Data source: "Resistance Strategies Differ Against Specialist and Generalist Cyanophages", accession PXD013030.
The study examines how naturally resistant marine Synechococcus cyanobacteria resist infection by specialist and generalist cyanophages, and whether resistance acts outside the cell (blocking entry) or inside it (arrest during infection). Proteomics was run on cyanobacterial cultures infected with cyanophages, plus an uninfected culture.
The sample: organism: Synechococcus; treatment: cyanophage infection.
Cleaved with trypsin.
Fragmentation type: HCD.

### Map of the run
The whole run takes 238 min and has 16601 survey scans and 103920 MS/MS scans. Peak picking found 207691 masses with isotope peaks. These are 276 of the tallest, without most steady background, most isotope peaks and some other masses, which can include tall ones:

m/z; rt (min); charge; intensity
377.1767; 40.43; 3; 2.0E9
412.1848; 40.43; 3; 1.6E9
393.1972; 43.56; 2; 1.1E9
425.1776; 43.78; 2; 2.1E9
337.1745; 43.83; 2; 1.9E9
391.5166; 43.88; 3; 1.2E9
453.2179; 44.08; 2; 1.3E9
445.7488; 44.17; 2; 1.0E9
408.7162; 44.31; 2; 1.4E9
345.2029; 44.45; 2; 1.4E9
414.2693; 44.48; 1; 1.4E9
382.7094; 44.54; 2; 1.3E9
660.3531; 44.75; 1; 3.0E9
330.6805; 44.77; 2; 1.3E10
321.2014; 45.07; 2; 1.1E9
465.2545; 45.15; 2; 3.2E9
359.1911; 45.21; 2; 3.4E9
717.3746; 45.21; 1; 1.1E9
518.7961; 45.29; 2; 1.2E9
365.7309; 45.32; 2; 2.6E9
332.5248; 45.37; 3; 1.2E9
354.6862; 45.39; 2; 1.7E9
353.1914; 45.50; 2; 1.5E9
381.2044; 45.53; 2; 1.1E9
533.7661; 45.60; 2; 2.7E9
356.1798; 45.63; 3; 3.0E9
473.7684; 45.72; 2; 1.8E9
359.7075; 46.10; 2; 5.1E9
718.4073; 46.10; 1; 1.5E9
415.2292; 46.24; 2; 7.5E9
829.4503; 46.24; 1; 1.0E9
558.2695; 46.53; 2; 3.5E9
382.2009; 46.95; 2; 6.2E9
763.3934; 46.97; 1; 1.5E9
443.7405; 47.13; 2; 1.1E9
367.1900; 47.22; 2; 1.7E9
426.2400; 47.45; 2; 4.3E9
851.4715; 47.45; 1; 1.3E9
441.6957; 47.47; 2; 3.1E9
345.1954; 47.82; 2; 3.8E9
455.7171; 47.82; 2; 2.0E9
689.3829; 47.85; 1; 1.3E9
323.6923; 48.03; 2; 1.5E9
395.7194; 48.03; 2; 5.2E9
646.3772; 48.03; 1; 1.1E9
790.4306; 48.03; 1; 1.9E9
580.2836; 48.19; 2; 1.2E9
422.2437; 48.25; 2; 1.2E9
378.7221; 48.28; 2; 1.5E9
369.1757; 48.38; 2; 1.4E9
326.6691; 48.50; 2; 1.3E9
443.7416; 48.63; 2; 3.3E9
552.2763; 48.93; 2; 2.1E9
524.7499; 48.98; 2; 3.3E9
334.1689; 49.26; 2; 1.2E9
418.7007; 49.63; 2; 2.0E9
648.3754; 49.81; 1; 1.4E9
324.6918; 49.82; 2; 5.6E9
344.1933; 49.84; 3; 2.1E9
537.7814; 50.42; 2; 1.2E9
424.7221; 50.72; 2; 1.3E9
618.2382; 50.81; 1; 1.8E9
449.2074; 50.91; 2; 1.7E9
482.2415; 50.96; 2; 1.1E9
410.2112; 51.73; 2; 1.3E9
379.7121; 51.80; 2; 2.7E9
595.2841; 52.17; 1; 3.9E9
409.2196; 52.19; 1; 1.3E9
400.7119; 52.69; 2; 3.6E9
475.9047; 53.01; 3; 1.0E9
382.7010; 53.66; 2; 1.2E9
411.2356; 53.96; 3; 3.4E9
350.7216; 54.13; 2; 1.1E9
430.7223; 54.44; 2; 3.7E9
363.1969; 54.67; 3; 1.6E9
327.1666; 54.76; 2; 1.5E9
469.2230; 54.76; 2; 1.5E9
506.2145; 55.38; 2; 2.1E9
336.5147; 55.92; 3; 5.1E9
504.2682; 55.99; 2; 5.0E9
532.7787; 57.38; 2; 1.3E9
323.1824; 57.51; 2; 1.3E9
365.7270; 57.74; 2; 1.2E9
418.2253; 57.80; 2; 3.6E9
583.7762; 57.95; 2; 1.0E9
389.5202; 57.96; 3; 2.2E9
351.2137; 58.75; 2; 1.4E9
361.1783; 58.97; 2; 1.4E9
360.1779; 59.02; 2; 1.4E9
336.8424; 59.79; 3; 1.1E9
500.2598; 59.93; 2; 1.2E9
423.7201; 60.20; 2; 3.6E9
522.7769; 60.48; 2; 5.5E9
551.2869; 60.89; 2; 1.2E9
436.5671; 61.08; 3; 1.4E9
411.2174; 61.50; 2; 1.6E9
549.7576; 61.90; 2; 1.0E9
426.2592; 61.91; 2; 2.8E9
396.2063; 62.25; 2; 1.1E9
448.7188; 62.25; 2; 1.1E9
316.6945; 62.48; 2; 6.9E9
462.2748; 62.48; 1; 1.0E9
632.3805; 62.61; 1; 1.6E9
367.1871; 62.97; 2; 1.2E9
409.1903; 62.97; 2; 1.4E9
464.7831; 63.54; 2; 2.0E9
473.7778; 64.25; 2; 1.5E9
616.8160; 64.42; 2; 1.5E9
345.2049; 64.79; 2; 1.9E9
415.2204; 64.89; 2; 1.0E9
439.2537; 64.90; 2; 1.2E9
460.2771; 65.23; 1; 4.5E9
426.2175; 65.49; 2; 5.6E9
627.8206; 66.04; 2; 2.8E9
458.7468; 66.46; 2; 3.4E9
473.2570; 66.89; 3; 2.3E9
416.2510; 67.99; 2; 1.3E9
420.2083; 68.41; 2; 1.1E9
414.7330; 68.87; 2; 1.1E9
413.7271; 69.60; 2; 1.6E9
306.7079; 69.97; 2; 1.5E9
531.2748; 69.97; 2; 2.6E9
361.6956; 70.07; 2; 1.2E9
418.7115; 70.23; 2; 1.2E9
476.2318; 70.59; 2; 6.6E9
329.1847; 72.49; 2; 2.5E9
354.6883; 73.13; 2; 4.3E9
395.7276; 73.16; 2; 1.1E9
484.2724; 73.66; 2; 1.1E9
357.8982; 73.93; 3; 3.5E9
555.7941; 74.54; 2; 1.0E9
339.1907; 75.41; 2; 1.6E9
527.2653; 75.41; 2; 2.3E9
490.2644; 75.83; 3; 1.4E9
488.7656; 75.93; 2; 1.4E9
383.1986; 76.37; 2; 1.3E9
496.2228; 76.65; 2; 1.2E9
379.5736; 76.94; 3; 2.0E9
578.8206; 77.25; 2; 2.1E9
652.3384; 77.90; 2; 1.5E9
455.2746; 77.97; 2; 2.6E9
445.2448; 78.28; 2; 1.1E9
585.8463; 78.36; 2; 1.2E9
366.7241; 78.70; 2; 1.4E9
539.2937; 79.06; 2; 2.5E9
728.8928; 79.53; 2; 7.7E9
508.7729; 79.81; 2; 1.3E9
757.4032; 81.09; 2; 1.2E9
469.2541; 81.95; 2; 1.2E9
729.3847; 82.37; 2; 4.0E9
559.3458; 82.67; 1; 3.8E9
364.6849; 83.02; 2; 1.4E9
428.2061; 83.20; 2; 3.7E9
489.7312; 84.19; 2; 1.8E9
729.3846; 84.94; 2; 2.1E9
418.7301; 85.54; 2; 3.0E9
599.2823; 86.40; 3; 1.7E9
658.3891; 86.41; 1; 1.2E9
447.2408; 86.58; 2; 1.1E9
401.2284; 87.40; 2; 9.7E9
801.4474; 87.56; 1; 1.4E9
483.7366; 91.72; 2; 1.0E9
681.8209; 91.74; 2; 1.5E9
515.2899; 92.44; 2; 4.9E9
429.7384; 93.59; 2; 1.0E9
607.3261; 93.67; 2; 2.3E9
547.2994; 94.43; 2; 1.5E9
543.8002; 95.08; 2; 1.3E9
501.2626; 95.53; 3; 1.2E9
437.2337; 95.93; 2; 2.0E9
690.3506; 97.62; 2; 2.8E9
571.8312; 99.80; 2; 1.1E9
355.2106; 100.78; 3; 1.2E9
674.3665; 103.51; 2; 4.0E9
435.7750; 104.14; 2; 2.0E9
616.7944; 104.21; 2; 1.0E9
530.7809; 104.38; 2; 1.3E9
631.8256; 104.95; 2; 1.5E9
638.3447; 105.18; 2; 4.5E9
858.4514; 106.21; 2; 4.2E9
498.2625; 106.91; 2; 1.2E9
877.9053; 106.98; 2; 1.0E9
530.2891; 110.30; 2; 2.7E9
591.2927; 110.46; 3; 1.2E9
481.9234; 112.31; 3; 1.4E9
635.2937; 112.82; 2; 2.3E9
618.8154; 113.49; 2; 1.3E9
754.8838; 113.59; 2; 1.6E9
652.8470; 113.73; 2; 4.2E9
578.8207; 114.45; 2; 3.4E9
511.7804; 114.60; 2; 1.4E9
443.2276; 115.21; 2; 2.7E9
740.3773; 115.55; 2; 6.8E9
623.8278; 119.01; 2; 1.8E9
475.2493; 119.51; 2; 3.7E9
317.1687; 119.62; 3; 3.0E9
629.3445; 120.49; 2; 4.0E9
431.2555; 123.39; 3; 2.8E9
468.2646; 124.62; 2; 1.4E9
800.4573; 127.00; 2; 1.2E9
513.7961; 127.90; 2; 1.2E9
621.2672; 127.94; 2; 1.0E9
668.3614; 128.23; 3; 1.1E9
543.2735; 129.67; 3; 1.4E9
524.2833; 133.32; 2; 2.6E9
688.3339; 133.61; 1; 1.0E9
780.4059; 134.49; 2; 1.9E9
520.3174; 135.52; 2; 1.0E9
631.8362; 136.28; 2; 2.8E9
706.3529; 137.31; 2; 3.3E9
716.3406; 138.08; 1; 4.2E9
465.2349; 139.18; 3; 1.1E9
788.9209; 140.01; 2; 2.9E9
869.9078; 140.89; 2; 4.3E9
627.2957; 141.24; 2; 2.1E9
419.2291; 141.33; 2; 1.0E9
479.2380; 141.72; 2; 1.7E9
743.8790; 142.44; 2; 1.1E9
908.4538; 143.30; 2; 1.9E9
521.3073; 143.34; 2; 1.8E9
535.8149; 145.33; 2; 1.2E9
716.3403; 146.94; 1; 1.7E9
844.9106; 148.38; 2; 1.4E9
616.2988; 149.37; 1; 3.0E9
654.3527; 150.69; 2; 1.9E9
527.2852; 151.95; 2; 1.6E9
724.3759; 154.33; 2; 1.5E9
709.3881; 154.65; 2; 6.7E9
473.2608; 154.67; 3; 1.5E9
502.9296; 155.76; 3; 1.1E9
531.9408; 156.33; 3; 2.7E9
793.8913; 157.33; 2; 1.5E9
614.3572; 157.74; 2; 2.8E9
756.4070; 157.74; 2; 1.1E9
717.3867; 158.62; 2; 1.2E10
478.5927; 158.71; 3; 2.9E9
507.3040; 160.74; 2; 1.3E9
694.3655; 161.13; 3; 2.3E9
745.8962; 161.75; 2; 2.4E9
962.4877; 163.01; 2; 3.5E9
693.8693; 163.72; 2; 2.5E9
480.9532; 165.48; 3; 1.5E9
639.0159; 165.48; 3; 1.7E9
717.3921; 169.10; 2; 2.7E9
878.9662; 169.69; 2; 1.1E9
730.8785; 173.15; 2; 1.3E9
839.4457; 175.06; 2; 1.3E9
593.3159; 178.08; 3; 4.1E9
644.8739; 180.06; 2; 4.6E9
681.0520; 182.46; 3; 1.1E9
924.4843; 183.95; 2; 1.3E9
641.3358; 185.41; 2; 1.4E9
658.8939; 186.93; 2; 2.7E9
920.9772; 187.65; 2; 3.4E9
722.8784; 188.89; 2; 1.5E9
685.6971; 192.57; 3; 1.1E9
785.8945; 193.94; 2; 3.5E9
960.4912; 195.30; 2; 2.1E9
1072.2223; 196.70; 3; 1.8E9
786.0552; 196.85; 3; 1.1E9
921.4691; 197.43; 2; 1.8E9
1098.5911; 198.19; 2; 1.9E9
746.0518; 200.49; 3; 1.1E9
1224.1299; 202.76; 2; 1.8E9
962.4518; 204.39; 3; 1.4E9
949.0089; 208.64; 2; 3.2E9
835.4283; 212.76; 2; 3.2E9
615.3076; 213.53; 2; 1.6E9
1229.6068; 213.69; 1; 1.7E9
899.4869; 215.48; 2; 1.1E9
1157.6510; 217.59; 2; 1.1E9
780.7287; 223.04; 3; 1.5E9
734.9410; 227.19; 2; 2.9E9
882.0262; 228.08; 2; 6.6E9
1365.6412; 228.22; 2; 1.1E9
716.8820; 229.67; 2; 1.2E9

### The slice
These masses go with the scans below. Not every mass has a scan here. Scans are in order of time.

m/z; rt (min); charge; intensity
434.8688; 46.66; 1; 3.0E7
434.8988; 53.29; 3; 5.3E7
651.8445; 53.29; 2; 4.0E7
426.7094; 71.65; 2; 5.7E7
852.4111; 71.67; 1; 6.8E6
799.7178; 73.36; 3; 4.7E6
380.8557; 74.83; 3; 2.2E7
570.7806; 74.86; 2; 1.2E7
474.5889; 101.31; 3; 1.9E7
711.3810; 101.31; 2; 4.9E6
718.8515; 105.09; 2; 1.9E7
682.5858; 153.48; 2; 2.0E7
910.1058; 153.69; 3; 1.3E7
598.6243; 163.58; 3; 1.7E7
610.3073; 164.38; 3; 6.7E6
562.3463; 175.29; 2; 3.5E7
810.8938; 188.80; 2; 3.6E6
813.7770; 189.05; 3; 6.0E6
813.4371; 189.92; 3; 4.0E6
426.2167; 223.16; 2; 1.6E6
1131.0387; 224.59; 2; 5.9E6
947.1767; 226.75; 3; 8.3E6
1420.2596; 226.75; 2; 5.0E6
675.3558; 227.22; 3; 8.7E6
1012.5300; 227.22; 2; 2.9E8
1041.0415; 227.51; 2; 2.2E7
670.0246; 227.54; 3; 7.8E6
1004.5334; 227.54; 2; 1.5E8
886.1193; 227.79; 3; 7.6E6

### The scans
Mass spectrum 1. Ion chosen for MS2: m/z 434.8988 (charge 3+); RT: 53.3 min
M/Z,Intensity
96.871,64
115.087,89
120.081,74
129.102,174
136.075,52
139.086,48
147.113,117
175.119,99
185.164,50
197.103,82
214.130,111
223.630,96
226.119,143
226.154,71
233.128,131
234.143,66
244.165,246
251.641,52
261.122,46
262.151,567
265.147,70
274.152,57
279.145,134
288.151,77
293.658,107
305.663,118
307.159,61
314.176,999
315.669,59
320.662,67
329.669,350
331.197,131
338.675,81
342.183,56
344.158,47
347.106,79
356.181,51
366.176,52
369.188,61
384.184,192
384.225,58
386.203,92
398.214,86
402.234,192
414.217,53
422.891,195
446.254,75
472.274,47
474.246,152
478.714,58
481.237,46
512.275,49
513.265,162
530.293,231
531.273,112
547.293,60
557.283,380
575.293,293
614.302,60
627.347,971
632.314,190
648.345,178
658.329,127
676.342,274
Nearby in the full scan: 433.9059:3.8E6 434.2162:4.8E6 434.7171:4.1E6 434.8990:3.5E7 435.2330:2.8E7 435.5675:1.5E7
Candidates, best first:
- GRPYTTPQASPK 99%
Fragment assignments:
147.113 y1
244.165 y2
331.197 y3
402.234 y4
530.293 y5
627.347 y6
314.176 y6^2
214.130 b2
474.246 b4
575.293 b5
288.151 b5^2
676.342 b6
338.675 b6^2
129.102 y1-H2O
226.154 y2-H2O
384.225 y4-H2O
513.265 y5-NH3
305.663 y6-NH3^2
197.103 b2-NH3
557.283 b5-H2O
279.145 b5-H2O^2
658.329 b6-H2O
329.669 b6-H2O^2
446.254 a4
648.345 a6
226.119 int. PQ
233.128 int. PY-CO
261.122 int. PY
481.237 int. PQASP
136.075 imm Y

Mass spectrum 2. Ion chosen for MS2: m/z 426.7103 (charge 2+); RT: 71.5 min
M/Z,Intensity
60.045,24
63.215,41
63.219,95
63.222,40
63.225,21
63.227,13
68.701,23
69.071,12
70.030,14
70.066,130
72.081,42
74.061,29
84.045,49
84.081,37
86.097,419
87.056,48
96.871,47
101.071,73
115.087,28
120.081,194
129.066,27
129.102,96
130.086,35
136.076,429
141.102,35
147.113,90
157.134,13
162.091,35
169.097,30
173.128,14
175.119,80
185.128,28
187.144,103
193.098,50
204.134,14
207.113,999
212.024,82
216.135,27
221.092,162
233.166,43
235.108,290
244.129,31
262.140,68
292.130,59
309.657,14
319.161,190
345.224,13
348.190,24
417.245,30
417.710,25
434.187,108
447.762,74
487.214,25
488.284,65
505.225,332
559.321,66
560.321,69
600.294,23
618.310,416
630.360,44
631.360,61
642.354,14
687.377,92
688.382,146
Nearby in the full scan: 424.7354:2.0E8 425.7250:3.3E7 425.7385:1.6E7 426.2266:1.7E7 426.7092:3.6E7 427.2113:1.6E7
Candidates, best first:
- SFIADGN(+0.98)K 99%
Fragment assignments:
147.113 y1
262.140 y2
319.161 y3
434.187 y4
505.225 y5
618.310 y6
309.657 y6^2
235.108 b2
348.190 b3
129.102 y1-H2O
130.086 y1-NH3
244.129 y2-H2O
487.214 y5-H2O
600.294 y6-H2O
60.045 a1
207.113 a2
157.134 int. IA-CO
185.128 int. IA
84.081 imm K-NH3
86.097 imm L/I
120.081 imm F

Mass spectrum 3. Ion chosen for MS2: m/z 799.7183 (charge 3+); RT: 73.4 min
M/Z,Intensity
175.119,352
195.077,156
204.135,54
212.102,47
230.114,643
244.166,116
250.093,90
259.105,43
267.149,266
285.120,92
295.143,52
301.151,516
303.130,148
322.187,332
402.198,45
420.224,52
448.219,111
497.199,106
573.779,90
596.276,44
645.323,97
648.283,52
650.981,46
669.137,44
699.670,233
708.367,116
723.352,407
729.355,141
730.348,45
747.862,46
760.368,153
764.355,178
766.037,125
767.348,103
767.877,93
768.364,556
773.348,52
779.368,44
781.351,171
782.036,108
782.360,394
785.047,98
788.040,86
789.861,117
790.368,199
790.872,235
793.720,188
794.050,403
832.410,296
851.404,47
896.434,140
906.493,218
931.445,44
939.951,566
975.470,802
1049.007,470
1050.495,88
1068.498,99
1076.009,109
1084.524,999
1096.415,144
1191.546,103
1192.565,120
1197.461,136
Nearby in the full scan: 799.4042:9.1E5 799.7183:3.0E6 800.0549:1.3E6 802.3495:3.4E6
Candidates, best first:
- TQAFASQKPYETERDTASPNR 99%
Fragment assignments:
175.119 y1
573.779 y10^2
768.364 y13^2
832.410 y14^2
896.434 y15^2
939.951 y16^2
975.470 y17^2
1049.007 y18^2
699.670 y18^3
1084.524 y19^2
723.352 y19^3
766.037 y20^3
230.114 b2
301.151 b3
448.219 b4
931.445 y16-NH3^2
1076.009 y19-NH3^2
212.102 b2-H2O
420.224 a4
793.720 p-H2O^3
794.050 p-NH3^3

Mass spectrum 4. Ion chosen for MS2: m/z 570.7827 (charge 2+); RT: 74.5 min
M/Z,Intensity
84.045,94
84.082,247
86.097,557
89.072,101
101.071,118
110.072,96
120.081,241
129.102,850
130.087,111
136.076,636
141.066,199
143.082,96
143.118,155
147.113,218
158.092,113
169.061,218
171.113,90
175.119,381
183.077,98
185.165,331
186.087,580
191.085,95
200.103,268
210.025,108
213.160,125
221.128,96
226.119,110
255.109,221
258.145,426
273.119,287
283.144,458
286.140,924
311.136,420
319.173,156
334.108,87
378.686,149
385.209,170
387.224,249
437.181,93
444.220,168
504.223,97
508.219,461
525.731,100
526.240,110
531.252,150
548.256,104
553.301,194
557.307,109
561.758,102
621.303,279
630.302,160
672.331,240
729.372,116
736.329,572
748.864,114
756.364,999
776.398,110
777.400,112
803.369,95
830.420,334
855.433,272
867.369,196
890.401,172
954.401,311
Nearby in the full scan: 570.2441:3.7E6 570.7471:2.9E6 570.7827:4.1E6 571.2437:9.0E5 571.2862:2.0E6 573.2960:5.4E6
Candidates, best first:
- YFTVSHQMK 98%
Fragment assignments:
147.113 y1
630.302 y5
729.372 y6
830.420 y7
311.136 b2
129.102 y1-H2O
130.087 y1-NH3
526.240 y4-NH3
283.144 a2
84.045 imm Q-NH3
84.082 imm K-NH3
101.071 imm Q
110.072 imm H
120.081 imm F
136.076 imm Y
Probably mixed in: ANSMDIAM(+15.99)DR (2+, m/z 570.24): y1 175.119, b2 186.087, b3 273.119, y3 437.181, y4 508.219, y5 621.303, y6 736.329, y7 867.369, y8 954.401

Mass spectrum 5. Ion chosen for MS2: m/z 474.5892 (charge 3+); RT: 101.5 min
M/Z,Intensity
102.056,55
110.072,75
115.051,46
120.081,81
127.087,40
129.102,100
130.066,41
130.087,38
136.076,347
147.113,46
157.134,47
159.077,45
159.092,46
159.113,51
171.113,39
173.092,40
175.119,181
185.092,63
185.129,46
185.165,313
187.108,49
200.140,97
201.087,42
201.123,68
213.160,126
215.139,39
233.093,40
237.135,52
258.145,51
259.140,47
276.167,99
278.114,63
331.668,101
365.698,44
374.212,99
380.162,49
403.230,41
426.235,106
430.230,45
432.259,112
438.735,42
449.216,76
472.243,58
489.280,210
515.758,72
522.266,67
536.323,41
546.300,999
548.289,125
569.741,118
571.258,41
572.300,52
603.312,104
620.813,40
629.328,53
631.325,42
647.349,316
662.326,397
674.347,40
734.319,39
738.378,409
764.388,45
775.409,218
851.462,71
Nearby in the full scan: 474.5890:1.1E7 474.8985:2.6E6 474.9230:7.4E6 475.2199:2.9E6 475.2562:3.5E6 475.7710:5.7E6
Candidates, best first:
- DPVHVNITGGGVTR 99%
Fragment assignments:
175.119 y1
276.167 y2
432.259 y4
489.280 y5
546.300 y6
647.349 y7
449.216 b4
548.289 b5
662.326 b6
331.668 b6^2
775.409 b7
438.735 b8^2
259.140 y2-NH3
515.758 b11-NH3^2
185.092 a2
115.051 int. GG
159.077 int. TG
201.123 int. VT
215.139 int. IT
237.135 int. VH
258.145 int. GVT
110.072 imm H

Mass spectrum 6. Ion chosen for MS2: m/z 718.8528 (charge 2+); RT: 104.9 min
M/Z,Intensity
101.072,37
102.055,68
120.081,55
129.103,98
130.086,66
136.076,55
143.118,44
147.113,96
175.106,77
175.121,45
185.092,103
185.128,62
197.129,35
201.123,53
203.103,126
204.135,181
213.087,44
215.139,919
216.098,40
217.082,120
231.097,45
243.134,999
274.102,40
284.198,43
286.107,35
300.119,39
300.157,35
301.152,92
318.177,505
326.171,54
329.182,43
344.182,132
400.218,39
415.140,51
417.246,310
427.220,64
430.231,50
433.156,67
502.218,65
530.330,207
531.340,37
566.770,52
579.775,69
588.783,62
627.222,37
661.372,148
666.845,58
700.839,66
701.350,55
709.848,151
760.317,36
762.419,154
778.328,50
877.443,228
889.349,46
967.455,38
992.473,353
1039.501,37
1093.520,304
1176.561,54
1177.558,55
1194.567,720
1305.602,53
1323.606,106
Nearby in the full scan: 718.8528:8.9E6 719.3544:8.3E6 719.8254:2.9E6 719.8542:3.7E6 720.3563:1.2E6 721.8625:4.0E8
Candidates, best first:
- IETTDDTMLVNGK 99%
Fragment assignments:
147.113 y1
204.135 y2
318.177 y3
417.246 y4
530.330 y5
661.372 y6
762.419 y7
877.443 y8
992.473 y9
1093.520 y10
1194.567 y11
1323.606 y12
243.134 b2
344.182 b3
129.103 y1-H2O
130.086 y1-NH3
301.152 y3-NH3
400.218 y4-NH3
1176.561 y11-H2O
588.783 y11-H2O^2
1305.602 y12-H2O
326.171 b3-H2O
427.220 b4-H2O
215.139 a2
709.848 p-H2O^2
175.106 int. TT-CO
185.092 int. TT-H2O
203.103 int. TT
213.087 int. ET-H2O
217.082 int. TD
231.097 int. ET
433.156 int. TTDD
102.055 imm E
1177.558 y11-H2O isotope

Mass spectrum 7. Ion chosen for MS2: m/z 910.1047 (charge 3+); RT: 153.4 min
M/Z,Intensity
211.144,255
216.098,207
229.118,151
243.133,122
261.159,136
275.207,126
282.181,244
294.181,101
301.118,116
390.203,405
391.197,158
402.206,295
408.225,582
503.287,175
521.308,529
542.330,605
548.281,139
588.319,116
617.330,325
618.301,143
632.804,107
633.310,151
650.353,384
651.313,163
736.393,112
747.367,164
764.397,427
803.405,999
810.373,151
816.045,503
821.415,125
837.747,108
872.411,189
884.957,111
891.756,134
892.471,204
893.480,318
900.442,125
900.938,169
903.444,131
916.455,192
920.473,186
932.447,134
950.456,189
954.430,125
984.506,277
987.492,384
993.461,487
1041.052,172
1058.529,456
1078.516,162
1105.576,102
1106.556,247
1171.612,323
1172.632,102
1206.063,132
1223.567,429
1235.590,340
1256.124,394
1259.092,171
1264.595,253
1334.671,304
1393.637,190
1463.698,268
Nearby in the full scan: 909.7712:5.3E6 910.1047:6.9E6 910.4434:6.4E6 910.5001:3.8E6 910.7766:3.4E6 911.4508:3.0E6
Candidates, best first:
- SQGDEEIQAHELVDRDGGVFQQLR as its M+2 isotope 65%
- SQ(+0.98)GDEEIQAHELVDRDGGVFQQLR as its M+1 isotope 20%
Fragment assignments (first sequence):
588.319 y10^2
884.957 y15^2
920.473 y16^2
984.506 y17^2
1041.052 y18^2
1105.576 y19^2
1256.124 y22^2
837.747 y22^3
216.098 b2
903.444 p-H2O^3

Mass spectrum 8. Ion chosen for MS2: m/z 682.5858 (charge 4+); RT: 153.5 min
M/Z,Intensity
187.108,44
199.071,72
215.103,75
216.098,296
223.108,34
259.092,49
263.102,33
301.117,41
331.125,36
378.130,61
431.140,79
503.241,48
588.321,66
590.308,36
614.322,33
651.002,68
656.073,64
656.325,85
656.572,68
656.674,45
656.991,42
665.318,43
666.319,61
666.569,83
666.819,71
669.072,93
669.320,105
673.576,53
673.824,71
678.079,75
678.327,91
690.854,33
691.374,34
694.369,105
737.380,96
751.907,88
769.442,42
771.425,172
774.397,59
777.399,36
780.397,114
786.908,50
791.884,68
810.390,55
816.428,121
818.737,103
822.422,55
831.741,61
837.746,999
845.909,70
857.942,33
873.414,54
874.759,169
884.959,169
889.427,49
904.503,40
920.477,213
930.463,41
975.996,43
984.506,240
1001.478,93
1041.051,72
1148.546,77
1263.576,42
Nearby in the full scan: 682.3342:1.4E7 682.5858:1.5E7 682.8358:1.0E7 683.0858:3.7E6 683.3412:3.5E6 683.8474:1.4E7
Candidates, best first:
- SQGDEEIQAHELVDRDGGVFQQLR as its M+1 isotope 99%
Fragment assignments:
904.503 y8
588.321 y10^2
751.907 y13^2
816.428 y14^2
884.959 y15^2
590.308 y15^3
920.477 y16^2
984.506 y17^2
656.674 y17^3
1041.051 y18^2
694.369 y18^3
737.380 y19^3
780.397 y20^3
818.737 y21^3
837.746 y22^3
216.098 b2
975.996 y17-NH3^2
199.071 b2-NH3
678.079 p-NH3^4
187.108 int. VD-CO
215.103 int. VD
259.092 int. EE
431.140 int. GDEE
678.327 p-NH3^4 isotope

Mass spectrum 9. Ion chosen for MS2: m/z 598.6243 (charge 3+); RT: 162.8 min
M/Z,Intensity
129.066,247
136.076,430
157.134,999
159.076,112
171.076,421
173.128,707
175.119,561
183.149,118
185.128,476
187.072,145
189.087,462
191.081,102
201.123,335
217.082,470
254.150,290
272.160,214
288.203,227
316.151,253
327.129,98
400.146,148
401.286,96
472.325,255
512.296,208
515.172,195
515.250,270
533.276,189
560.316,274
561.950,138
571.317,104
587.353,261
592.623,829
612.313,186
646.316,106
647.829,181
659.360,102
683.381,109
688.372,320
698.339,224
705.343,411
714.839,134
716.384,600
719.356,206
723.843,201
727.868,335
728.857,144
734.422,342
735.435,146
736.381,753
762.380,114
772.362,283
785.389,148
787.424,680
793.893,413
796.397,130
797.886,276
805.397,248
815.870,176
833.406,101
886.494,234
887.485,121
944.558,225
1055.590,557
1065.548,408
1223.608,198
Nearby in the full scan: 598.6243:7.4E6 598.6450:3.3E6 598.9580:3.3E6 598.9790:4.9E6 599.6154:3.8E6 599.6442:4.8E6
Candidates, best first:
- QAAQSVIVEAEQEVDR plus a sodium ion in place of a proton (+21.982 Da), site not determined 40%
Fragment assignments:
175.119 y1
646.316 y5
698.339 y12^2
797.886 y14^2
833.406 y15^2
592.623 p-H2O^3

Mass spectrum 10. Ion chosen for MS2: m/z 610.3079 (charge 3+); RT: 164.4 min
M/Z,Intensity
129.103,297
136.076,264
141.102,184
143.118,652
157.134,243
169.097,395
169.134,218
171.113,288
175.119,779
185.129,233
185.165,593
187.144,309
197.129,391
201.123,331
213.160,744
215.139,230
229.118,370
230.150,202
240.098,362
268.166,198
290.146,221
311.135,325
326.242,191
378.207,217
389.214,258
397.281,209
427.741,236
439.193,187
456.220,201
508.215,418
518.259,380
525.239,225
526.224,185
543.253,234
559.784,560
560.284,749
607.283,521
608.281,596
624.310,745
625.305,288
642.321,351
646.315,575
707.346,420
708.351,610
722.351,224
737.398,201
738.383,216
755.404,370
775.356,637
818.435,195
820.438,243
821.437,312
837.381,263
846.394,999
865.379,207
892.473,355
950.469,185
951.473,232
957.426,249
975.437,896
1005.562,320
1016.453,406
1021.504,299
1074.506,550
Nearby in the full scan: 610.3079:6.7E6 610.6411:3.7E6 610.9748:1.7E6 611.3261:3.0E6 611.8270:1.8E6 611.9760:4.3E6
Candidates, best first: unassigned

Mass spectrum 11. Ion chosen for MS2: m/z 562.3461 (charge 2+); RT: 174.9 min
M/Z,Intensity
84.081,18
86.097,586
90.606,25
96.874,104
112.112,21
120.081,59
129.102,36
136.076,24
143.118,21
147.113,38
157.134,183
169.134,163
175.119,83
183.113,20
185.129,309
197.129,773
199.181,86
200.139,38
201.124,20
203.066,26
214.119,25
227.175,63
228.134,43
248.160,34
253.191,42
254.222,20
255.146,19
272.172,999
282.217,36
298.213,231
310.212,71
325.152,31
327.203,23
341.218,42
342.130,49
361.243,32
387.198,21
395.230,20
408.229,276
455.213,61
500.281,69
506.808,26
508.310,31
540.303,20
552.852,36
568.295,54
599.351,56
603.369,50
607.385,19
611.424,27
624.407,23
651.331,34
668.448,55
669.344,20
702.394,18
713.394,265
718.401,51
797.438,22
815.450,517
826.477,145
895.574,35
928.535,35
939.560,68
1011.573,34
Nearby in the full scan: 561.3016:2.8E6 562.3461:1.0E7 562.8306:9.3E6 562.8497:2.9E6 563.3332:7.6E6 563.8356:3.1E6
Candidates, best first:
- ALLLNVIDPR 99%
Fragment assignments:
175.119 y1
272.172 y2
387.198 y3
500.281 y4
599.351 y5
713.394 y6
826.477 y7
939.560 y8
185.129 b2
298.213 b3
624.407 b6
255.146 y2-NH3
508.310 b5-NH3
607.385 b6-NH3
157.134 a2
199.181 int. LL-CO
200.139 int. LN-CO
214.119 int. NV
227.175 int. LL
228.134 int. LN
327.203 int. LNV
341.218 int. LLN
86.097 imm L/I

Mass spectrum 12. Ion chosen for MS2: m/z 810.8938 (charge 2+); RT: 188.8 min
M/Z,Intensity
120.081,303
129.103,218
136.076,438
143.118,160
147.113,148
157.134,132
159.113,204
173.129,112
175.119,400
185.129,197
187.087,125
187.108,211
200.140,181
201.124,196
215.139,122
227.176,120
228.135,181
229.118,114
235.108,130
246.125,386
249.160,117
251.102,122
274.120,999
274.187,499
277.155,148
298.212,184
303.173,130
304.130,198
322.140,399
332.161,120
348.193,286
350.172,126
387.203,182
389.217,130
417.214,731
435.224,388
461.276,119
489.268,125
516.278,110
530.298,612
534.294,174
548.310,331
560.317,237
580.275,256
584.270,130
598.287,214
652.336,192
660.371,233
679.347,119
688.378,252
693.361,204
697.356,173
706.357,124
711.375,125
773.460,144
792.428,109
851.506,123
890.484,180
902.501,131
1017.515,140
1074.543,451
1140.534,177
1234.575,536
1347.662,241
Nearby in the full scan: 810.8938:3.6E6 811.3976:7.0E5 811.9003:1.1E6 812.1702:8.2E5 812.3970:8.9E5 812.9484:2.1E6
Candidates, best first:
- SWLC(+57.02)GDELSLADVR 90%
Fragment assignments:
175.119 y1
274.187 y2
389.217 y3
660.371 y6
773.460 y7
902.501 y8
1017.515 y9
1074.543 y10
1234.575 y11
1347.662 y12
274.120 b2
387.203 b3
246.125 a2

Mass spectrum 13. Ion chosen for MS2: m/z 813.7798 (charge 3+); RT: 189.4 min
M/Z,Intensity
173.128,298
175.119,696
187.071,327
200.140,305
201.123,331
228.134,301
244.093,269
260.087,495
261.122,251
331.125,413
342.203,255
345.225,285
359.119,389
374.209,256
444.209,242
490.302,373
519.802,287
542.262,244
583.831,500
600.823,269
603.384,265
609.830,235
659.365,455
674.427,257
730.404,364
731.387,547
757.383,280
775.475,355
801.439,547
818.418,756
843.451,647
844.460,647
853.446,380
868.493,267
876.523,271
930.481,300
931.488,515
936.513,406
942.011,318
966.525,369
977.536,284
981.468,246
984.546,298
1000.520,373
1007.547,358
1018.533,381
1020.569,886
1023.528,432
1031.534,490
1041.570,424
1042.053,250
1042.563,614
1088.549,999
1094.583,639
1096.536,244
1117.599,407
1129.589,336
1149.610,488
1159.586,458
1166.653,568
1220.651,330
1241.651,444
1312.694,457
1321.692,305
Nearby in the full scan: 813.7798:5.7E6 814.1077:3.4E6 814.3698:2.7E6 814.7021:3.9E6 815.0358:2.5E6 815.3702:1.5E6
Candidates, best first:
- RFELANLSSVTAEGSTTALTTLR as its M+1 isotope 90%
Fragment assignments:
175.119 y1
490.302 y4
603.384 y5
674.427 y6
775.475 y7
876.523 y8
1020.569 y10
1149.610 y11
1220.651 y12
1321.692 y13
731.387 b6
844.460 b7
931.488 b8
1018.533 b9
1117.599 b10
609.830 b11^2
1000.520 b9-H2O
600.823 b11-H2O^2

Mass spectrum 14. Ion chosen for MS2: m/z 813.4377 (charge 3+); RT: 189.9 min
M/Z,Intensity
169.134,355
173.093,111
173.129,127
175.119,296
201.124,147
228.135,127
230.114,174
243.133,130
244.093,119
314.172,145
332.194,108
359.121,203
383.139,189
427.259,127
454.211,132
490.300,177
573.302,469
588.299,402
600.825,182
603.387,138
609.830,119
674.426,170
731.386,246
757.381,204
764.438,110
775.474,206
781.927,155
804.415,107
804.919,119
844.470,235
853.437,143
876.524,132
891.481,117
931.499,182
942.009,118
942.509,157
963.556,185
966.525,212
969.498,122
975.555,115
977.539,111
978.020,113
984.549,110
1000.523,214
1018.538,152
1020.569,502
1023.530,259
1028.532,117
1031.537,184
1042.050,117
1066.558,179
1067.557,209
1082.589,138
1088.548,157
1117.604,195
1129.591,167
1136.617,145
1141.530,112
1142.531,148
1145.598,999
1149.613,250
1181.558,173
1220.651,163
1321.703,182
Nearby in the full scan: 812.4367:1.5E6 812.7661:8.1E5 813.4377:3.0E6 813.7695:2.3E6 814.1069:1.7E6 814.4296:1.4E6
Candidates, best first:
- RFELANLSSVTAEGSTTALTTLR 99%
Fragment assignments:
175.119 y1
490.300 y4
603.387 y5
674.426 y6
775.474 y7
876.524 y8
963.556 y9
1020.569 y10
1149.613 y11
1220.651 y12
1321.703 y13
731.386 b6
844.470 b7
931.499 b8
1018.538 b9
1117.604 b10
609.830 b11^2
1000.523 b9-H2O
600.825 b11-H2O^2
314.172 int. ELA

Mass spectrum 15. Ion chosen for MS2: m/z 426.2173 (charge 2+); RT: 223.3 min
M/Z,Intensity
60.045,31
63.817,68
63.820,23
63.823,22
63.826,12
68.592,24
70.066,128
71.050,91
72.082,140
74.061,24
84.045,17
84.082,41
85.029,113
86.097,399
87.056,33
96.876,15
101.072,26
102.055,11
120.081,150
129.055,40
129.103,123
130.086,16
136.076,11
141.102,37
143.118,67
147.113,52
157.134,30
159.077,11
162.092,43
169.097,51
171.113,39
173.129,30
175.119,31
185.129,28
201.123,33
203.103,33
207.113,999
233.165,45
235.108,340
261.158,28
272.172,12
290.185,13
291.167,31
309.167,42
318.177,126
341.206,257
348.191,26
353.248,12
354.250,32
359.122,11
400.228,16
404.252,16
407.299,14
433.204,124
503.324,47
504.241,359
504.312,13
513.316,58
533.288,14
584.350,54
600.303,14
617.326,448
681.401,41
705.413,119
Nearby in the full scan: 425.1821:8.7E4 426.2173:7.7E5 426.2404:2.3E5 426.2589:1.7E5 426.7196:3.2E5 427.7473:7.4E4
Compared with scan 2, the neutral mass is about 0.99 Da lighter. Shared peaks include scan 2's b2, b3 and y1. Shifted by that mass: scan 2's y2 to 261.158, y3 to 318.177, y4 to 433.204, y5 to 504.241, y6 to 617.326.
Candidates, best first:
- SFIADGNK 99%
Fragment assignments:
147.113 y1
261.158 y2
318.177 y3
433.204 y4
504.241 y5
617.326 y6
309.167 y6^2
235.108 b2
348.191 b3
129.103 y1-H2O
130.086 y1-NH3
600.303 y6-NH3
60.045 a1
207.113 a2
157.134 int. IA-CO
185.129 int. IA
84.082 imm K-NH3
86.097 imm L/I
87.056 imm N
120.081 imm F

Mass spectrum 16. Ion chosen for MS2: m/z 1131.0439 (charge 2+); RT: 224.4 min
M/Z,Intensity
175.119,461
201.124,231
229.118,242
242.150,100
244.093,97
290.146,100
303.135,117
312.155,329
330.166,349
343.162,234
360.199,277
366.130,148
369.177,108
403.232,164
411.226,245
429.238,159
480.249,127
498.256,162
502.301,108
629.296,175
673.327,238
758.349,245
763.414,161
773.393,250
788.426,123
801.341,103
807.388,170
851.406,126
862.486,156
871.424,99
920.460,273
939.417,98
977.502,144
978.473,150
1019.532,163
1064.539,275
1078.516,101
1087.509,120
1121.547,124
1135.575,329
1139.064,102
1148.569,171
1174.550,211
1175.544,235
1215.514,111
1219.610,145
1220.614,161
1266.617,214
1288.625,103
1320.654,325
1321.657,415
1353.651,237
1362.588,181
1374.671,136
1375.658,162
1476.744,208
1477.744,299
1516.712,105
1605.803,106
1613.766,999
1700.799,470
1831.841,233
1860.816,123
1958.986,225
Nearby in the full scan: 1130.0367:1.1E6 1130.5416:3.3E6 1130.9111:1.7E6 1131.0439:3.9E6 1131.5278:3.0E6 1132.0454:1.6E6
Candidates, best first:
- VETVMSPYSMASDVNFVLDR as its M+1 isotope 99%
Fragment assignments:
175.119 y1
290.146 y2
403.232 y3
502.301 y4
763.414 y6
862.486 y7
977.502 y8
1064.539 y9
1135.575 y10
1266.617 y11
1353.651 y12
1516.712 y13
1613.766 y14
807.388 y14^2
1700.799 y15
1831.841 y16
229.118 b2
330.166 b3
429.238 b4
312.155 b3-H2O
411.226 b4-H2O
629.296 b6-H2O
201.124 a2

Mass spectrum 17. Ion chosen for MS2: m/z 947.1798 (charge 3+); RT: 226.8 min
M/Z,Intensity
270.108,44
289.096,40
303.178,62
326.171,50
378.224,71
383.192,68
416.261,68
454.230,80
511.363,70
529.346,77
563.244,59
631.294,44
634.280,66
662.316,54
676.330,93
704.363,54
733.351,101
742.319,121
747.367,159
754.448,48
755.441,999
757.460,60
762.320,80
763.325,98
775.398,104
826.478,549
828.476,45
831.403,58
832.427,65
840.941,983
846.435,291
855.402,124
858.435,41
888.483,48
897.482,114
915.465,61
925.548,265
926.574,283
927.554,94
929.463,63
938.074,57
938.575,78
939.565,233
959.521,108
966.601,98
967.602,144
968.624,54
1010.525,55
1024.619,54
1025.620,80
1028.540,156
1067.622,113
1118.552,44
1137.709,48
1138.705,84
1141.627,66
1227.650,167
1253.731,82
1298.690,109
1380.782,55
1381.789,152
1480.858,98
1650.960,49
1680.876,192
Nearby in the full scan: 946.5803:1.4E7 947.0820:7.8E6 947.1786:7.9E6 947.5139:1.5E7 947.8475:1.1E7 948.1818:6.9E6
Candidates, best first:
- IAAAADYAVLSLPN(+0.98)GLAC(+57.02)QLAPELLQR 90%
Fragment assignments:
303.178 y2
416.261 y3
529.346 y4
755.441 y6
378.224 y6^2
826.478 y7
939.565 y8
1067.622 y9
1227.650 y10
1298.690 y11
1680.876 y15
840.941 y15^2
897.482 y16^2
676.330 b7
747.367 b8
846.435 b9
959.521 b10
832.427 y15-NH3^2
888.483 y16-H2O^2
1028.540 b11-H2O
1141.627 b12-H2O
270.108 int. PN(+0.98)G
289.096 int. C(+57.02)Q
326.171 int. LPN(+0.98)
383.192 int. LPN(+0.98)G
454.230 int. PN(+0.98)GLA

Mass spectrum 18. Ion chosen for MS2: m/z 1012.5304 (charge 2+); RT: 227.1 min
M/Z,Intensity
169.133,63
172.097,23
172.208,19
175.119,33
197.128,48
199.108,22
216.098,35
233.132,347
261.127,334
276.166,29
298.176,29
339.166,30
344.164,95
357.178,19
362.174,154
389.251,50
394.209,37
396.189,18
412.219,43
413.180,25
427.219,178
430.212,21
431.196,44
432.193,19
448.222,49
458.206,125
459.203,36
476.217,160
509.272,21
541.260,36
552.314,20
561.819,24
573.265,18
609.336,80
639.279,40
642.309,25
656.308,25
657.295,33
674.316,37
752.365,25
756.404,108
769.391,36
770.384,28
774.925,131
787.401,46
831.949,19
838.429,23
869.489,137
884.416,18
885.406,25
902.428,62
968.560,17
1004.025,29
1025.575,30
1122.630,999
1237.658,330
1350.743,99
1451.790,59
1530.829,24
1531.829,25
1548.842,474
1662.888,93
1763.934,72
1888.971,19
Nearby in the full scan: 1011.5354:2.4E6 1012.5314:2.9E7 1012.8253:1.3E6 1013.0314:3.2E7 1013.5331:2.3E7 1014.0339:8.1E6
Candidates, best first:
- M(+15.99)ITNPTLDPGVIFGYLTR 99%
Fragment assignments:
175.119 y1
276.166 y2
389.251 y3
552.314 y4
609.336 y5
756.404 y6
869.489 y7
968.560 y8
1025.575 y9
1122.630 y10
561.819 y10^2
1237.658 y11
1350.743 y12
1451.790 y13
1548.842 y14
774.925 y14^2
1662.888 y15
831.949 y15^2
1763.934 y16
261.127 b2
362.174 b3
476.217 b4
573.265 b5
674.316 b6
787.401 b7
902.428 b8
1530.829 y14-H2O
1531.829 y14-NH3
197.128 b2-CH4SO
298.176 b3-CH4SO
344.164 b3-H2O
412.219 b4-CH4SO
458.206 b4-H2O
509.272 b5-CH4SO
656.308 b6-H2O
657.295 b6-NH3
769.391 b7-H2O
838.429 b8-CH4SO
884.416 b8-H2O
885.406 b8-NH3
233.132 a2
448.222 a4
1004.025 p-NH3^2
199.108 int. PT
216.098 int. TN
427.219 int. PTLD

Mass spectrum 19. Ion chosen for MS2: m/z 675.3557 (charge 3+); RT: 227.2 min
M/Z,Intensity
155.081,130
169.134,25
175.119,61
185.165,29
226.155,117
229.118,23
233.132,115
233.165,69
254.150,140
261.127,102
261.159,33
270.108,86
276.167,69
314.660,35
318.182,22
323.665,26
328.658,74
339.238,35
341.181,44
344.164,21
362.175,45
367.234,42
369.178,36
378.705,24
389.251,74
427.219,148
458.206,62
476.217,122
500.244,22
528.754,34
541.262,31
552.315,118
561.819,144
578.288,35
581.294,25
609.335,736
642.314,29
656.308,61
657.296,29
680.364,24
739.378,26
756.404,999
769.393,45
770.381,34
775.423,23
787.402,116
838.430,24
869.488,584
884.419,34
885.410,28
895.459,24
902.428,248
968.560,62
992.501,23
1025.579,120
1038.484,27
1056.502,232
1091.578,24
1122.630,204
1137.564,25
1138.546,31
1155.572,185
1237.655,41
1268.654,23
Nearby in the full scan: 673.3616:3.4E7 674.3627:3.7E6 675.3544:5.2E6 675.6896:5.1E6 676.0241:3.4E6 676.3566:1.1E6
Same neutral mass as scan 18, at another charge and at about the same time. The peaks in common include that scan's y5, y6, y7, y8, y9, y10, y10^2 and y11.
Candidates, best first:
- M(+15.99)ITNPTLDPGVIFGYLTR 99%
Fragment assignments:
175.119 y1
276.167 y2
389.251 y3
552.315 y4
609.335 y5
756.404 y6
378.705 y6^2
869.488 y7
968.560 y8
1025.579 y9
1122.630 y10
561.819 y10^2
1237.655 y11
261.127 b2
362.175 b3
476.217 b4
787.402 b7
902.428 b8
1056.502 b10
1155.572 b11
1268.654 b12
739.378 y6-NH3
344.164 b3-H2O
458.206 b4-H2O
656.308 b6-H2O
657.296 b6-NH3
769.393 b7-H2O
770.381 b7-NH3
838.430 b8-CH4SO
884.419 b8-H2O
885.410 b8-NH3
992.501 b10-CH4SO
1038.484 b10-H2O
1091.578 b11-CH4SO
1137.564 b11-H2O
1138.546 b11-NH3
233.132 a2
155.081 int. PG
229.118 int. LD
233.165 int. IF-CO
254.150 int. PGV
261.159 int. IF
270.108 int. DPG
318.182 int. IFG
367.234 int. PGVI
369.178 int. DPGV
427.219 int. PTLD
581.294 int. PTLDPG

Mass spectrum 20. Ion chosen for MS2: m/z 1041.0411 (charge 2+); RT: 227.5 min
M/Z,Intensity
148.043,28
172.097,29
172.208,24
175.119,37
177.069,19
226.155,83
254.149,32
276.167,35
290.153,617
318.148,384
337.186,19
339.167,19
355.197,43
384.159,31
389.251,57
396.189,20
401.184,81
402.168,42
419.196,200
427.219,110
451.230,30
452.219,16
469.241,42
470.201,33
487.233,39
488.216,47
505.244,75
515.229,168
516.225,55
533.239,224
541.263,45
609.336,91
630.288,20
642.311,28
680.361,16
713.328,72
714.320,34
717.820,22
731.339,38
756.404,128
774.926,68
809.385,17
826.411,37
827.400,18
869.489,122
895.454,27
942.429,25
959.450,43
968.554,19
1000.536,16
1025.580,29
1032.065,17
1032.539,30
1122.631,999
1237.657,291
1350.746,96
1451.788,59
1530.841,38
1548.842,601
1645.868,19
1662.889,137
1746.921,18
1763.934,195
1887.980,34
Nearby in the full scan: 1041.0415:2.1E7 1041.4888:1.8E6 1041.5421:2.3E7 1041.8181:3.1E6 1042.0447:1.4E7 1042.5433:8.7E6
Relative to scan 18, this peptide measures about 57.02 Da heavier. The peaks in common include scan 18's y10, y11, y12, y13, y14, y14^2, y15 and y16. Shifted by that mass: that scan's b2 to 318.148, b3 to 419.196, b4 to 533.239, b5 to 630.288, b6 to 731.339.
Candidates, best first:
- (+57.02)-M(+15.99)ITNPTLDPGVIFGYLTR 60%
Fragment assignments:
175.119 y1
276.167 y2
389.251 y3
609.336 y5
756.404 y6
869.489 y7
968.554 y8
1025.580 y9
1122.631 y10
1237.657 y11
1350.746 y12
1451.788 y13
1548.842 y14
774.926 y14^2
1662.889 y15
1763.934 y16
318.148 b2
419.196 b3
533.239 b4
630.288 b5
731.339 b6
959.450 b8
1530.841 y14-H2O
1645.868 y15-NH3
1746.921 y16-NH3
254.149 b2-CH4SO
355.197 b3-CH4SO
401.184 b3-H2O
469.241 b4-CH4SO
515.229 b4-H2O
713.328 b6-H2O
826.411 b7-H2O
827.400 b7-NH3
895.454 b8-CH4SO
942.429 b8-NH3
177.069 a1
290.153 a2
505.244 a4
427.219 int. PTLD

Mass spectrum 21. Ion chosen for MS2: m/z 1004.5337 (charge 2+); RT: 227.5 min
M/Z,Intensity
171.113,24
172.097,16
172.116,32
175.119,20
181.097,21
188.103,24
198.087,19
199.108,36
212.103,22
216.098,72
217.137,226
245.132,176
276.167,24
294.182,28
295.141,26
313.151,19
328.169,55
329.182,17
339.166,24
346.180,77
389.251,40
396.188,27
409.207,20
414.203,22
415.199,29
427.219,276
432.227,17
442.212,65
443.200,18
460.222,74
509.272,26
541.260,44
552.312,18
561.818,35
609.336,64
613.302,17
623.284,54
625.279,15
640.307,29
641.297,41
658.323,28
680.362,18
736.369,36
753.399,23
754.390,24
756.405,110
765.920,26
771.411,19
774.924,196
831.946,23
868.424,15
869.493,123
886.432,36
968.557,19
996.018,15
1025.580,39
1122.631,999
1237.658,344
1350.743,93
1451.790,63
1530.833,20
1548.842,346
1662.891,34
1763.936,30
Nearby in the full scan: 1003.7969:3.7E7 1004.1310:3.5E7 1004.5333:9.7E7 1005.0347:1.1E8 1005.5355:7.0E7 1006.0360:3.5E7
Against scan 19, the neutral mass is about 15.99 Da lighter. The peaks in common include that scan's y5, y6, y7, y8, y9, y10, y10^2 and y11. Shifted by that mass: scan 19's b2 to 245.132, b3 to 346.180, b4 to 460.222, b7 to 771.411, b8 to 886.432.
Candidates, best first:
- MITNPTLDPGVIFGYLTR 99%
Fragment assignments:
175.119 y1
276.167 y2
389.251 y3
552.312 y4
609.336 y5
756.405 y6
869.493 y7
968.557 y8
1025.580 y9
1122.631 y10
561.818 y10^2
1237.658 y11
1350.743 y12
1451.790 y13
1548.842 y14
774.924 y14^2
1662.891 y15
831.946 y15^2
1763.936 y16
245.132 b2
346.180 b3
460.222 b4
658.323 b6
771.411 b7
886.432 b8
1530.833 y14-H2O
765.920 y14-H2O^2
328.169 b3-H2O
442.212 b4-H2O
443.200 b4-NH3
640.307 b6-H2O
641.297 b6-NH3
753.399 b7-H2O
868.424 b8-H2O
217.137 a2
432.227 a4
996.018 p-NH3^2
171.113 int. PT-CO
181.097 int. PT-H2O
188.103 int. TN-CO
198.087 int. TN-H2O
199.108 int. PT
212.103 int. NP
216.098 int. TN
295.141 int. TNP-H2O
313.151 int. TNP
329.182 int. ITN
427.219 int. PTLD

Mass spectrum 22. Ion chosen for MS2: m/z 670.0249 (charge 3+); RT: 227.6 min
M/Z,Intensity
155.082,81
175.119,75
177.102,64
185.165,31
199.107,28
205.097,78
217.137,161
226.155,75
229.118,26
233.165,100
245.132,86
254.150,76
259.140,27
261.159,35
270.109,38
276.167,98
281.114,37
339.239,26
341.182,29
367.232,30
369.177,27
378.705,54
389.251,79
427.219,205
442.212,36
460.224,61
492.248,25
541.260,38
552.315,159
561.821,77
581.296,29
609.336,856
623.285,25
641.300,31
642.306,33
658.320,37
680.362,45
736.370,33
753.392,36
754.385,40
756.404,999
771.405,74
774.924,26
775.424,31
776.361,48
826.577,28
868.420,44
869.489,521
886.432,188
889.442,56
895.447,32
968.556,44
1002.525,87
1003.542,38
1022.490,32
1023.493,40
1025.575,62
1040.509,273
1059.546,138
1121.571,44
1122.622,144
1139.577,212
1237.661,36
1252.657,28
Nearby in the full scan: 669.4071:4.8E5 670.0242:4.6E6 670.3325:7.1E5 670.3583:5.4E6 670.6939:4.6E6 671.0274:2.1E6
The same neutral mass as scan 21, in a different charge state and at about the same time. Shared peaks include that scan's y6, y7, y8, y9, y10, y10^2, y11 and y14^2.
Candidates, best first:
- MITNPTLDPGVIFGYLTR 99%
Fragment assignments:
175.119 y1
276.167 y2
389.251 y3
552.315 y4
609.336 y5
756.404 y6
378.705 y6^2
869.489 y7
968.556 y8
1025.575 y9
1122.622 y10
561.821 y10^2
1237.661 y11
774.924 y14^2
245.132 b2
460.224 b4
658.320 b6
771.405 b7
886.432 b8
1040.509 b10
1139.577 b11
1252.657 b12
259.140 y2-NH3
442.212 b4-H2O
641.300 b6-NH3
753.392 b7-H2O
754.385 b7-NH3
868.420 b8-H2O
1022.490 b10-H2O
1023.493 b10-NH3
1121.571 b11-H2O
217.137 a2
155.082 int. PG
177.102 int. FG-CO
199.107 int. PT
205.097 int. FG
229.118 int. LD
233.165 int. IF-CO
254.150 int. PGV
261.159 int. IF
270.109 int. DPG
367.232 int. PGVI
369.177 int. DPGV
427.219 int. PTLD
581.296 int. PTLDPG
775.424 y14^2 isotope

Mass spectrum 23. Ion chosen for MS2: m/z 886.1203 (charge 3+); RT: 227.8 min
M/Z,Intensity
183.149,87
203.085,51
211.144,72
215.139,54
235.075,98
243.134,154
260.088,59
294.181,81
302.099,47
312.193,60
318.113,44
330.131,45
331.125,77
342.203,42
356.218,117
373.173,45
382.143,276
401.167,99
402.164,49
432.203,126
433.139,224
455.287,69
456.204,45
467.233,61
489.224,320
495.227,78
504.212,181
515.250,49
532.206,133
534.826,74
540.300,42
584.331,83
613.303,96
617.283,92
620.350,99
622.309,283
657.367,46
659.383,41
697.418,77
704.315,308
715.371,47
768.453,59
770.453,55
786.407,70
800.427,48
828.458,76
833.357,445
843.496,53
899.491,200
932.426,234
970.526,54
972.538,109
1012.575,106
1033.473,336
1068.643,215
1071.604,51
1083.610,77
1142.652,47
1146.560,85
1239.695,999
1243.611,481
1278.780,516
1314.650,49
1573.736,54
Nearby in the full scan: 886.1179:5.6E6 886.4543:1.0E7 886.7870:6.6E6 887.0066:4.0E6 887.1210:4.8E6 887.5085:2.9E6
Candidates, best first:
- LELVELMALASGDAPLTVESQGPC(+57.02)R 99%
Fragment assignments:
432.203 y3
489.224 y4
617.283 y5
704.315 y6
833.357 y7
932.426 y8
1033.473 y9
1146.560 y10
1243.611 y11
622.309 y11^2
1314.650 y12
1573.736 y15
243.134 b2
356.218 b3
455.287 b4
584.331 b5
697.418 b6
828.458 b7
899.491 b8
1012.575 b9
1083.610 b10
613.303 y11-H2O^2
215.139 a2
183.149 int. PL-CO
211.144 int. PL
260.088 int. SGD
294.181 int. PLT-H2O
312.193 int. PLT
331.125 int. ASGD
342.203 int. ELV
402.164 int. ESQG
540.300 int. PLTVE
Probably mixed in: MADDVPAVEALLEELR (2+, m/z 885.95): b2 203.085, b3 318.113, b4 433.139, b5 532.206, y7 843.496, y8 972.538, y9 1071.604, y11 1239.695

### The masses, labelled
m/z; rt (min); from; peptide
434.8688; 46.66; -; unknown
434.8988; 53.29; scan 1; GRPYTTPQASPK
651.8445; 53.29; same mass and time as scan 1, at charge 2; GRPYTTPQASPK
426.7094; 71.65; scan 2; SFIADGN(+0.98)K
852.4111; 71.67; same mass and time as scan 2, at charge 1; SFIADGN(+0.98)K
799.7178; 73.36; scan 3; TQAFASQKPYETERDTASPNR
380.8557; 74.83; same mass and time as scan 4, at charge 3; YFTVSHQMK
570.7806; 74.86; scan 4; YFTVSHQMK
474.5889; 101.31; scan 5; DPVHVNITGGGVTR
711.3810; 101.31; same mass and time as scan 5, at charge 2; DPVHVNITGGGVTR
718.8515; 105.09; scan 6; IETTDDTMLVNGK
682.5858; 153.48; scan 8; SQGDEEIQAHELVDRDGGVFQQLR as its M+1 isotope
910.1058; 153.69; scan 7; SQGDEEIQAHELVDRDGGVFQQLR as its M+2 isotope (uncertain)
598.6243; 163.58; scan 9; QAAQSVIVEAEQEVDR with a sodium ion in place of a proton (+21.982 Da); the site is not settled (only a guess)
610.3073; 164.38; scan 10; unknown
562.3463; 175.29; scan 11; ALLLNVIDPR
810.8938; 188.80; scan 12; SWLC(+57.02)GDELSLADVR
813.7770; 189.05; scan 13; RFELANLSSVTAEGSTTALTTLR as its M+1 isotope
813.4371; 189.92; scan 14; RFELANLSSVTAEGSTTALTTLR
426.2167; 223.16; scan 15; SFIADGNK
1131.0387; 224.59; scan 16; VETVMSPYSMASDVNFVLDR as its M+1 isotope
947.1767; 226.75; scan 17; IAAAADYAVLSLPN(+0.98)GLAC(+57.02)QLAPELLQR
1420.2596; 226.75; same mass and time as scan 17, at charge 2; IAAAADYAVLSLPN(+0.98)GLAC(+57.02)QLAPELLQR
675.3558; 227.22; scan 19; M(+15.99)ITNPTLDPGVIFGYLTR
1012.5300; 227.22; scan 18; M(+15.99)ITNPTLDPGVIFGYLTR
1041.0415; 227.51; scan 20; (+57.02)-M(+15.99)ITNPTLDPGVIFGYLTR (uncertain)
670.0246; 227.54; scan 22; MITNPTLDPGVIFGYLTR
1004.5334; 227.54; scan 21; MITNPTLDPGVIFGYLTR
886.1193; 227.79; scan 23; LELVELMALASGDAPLTVESQGPC(+57.02)R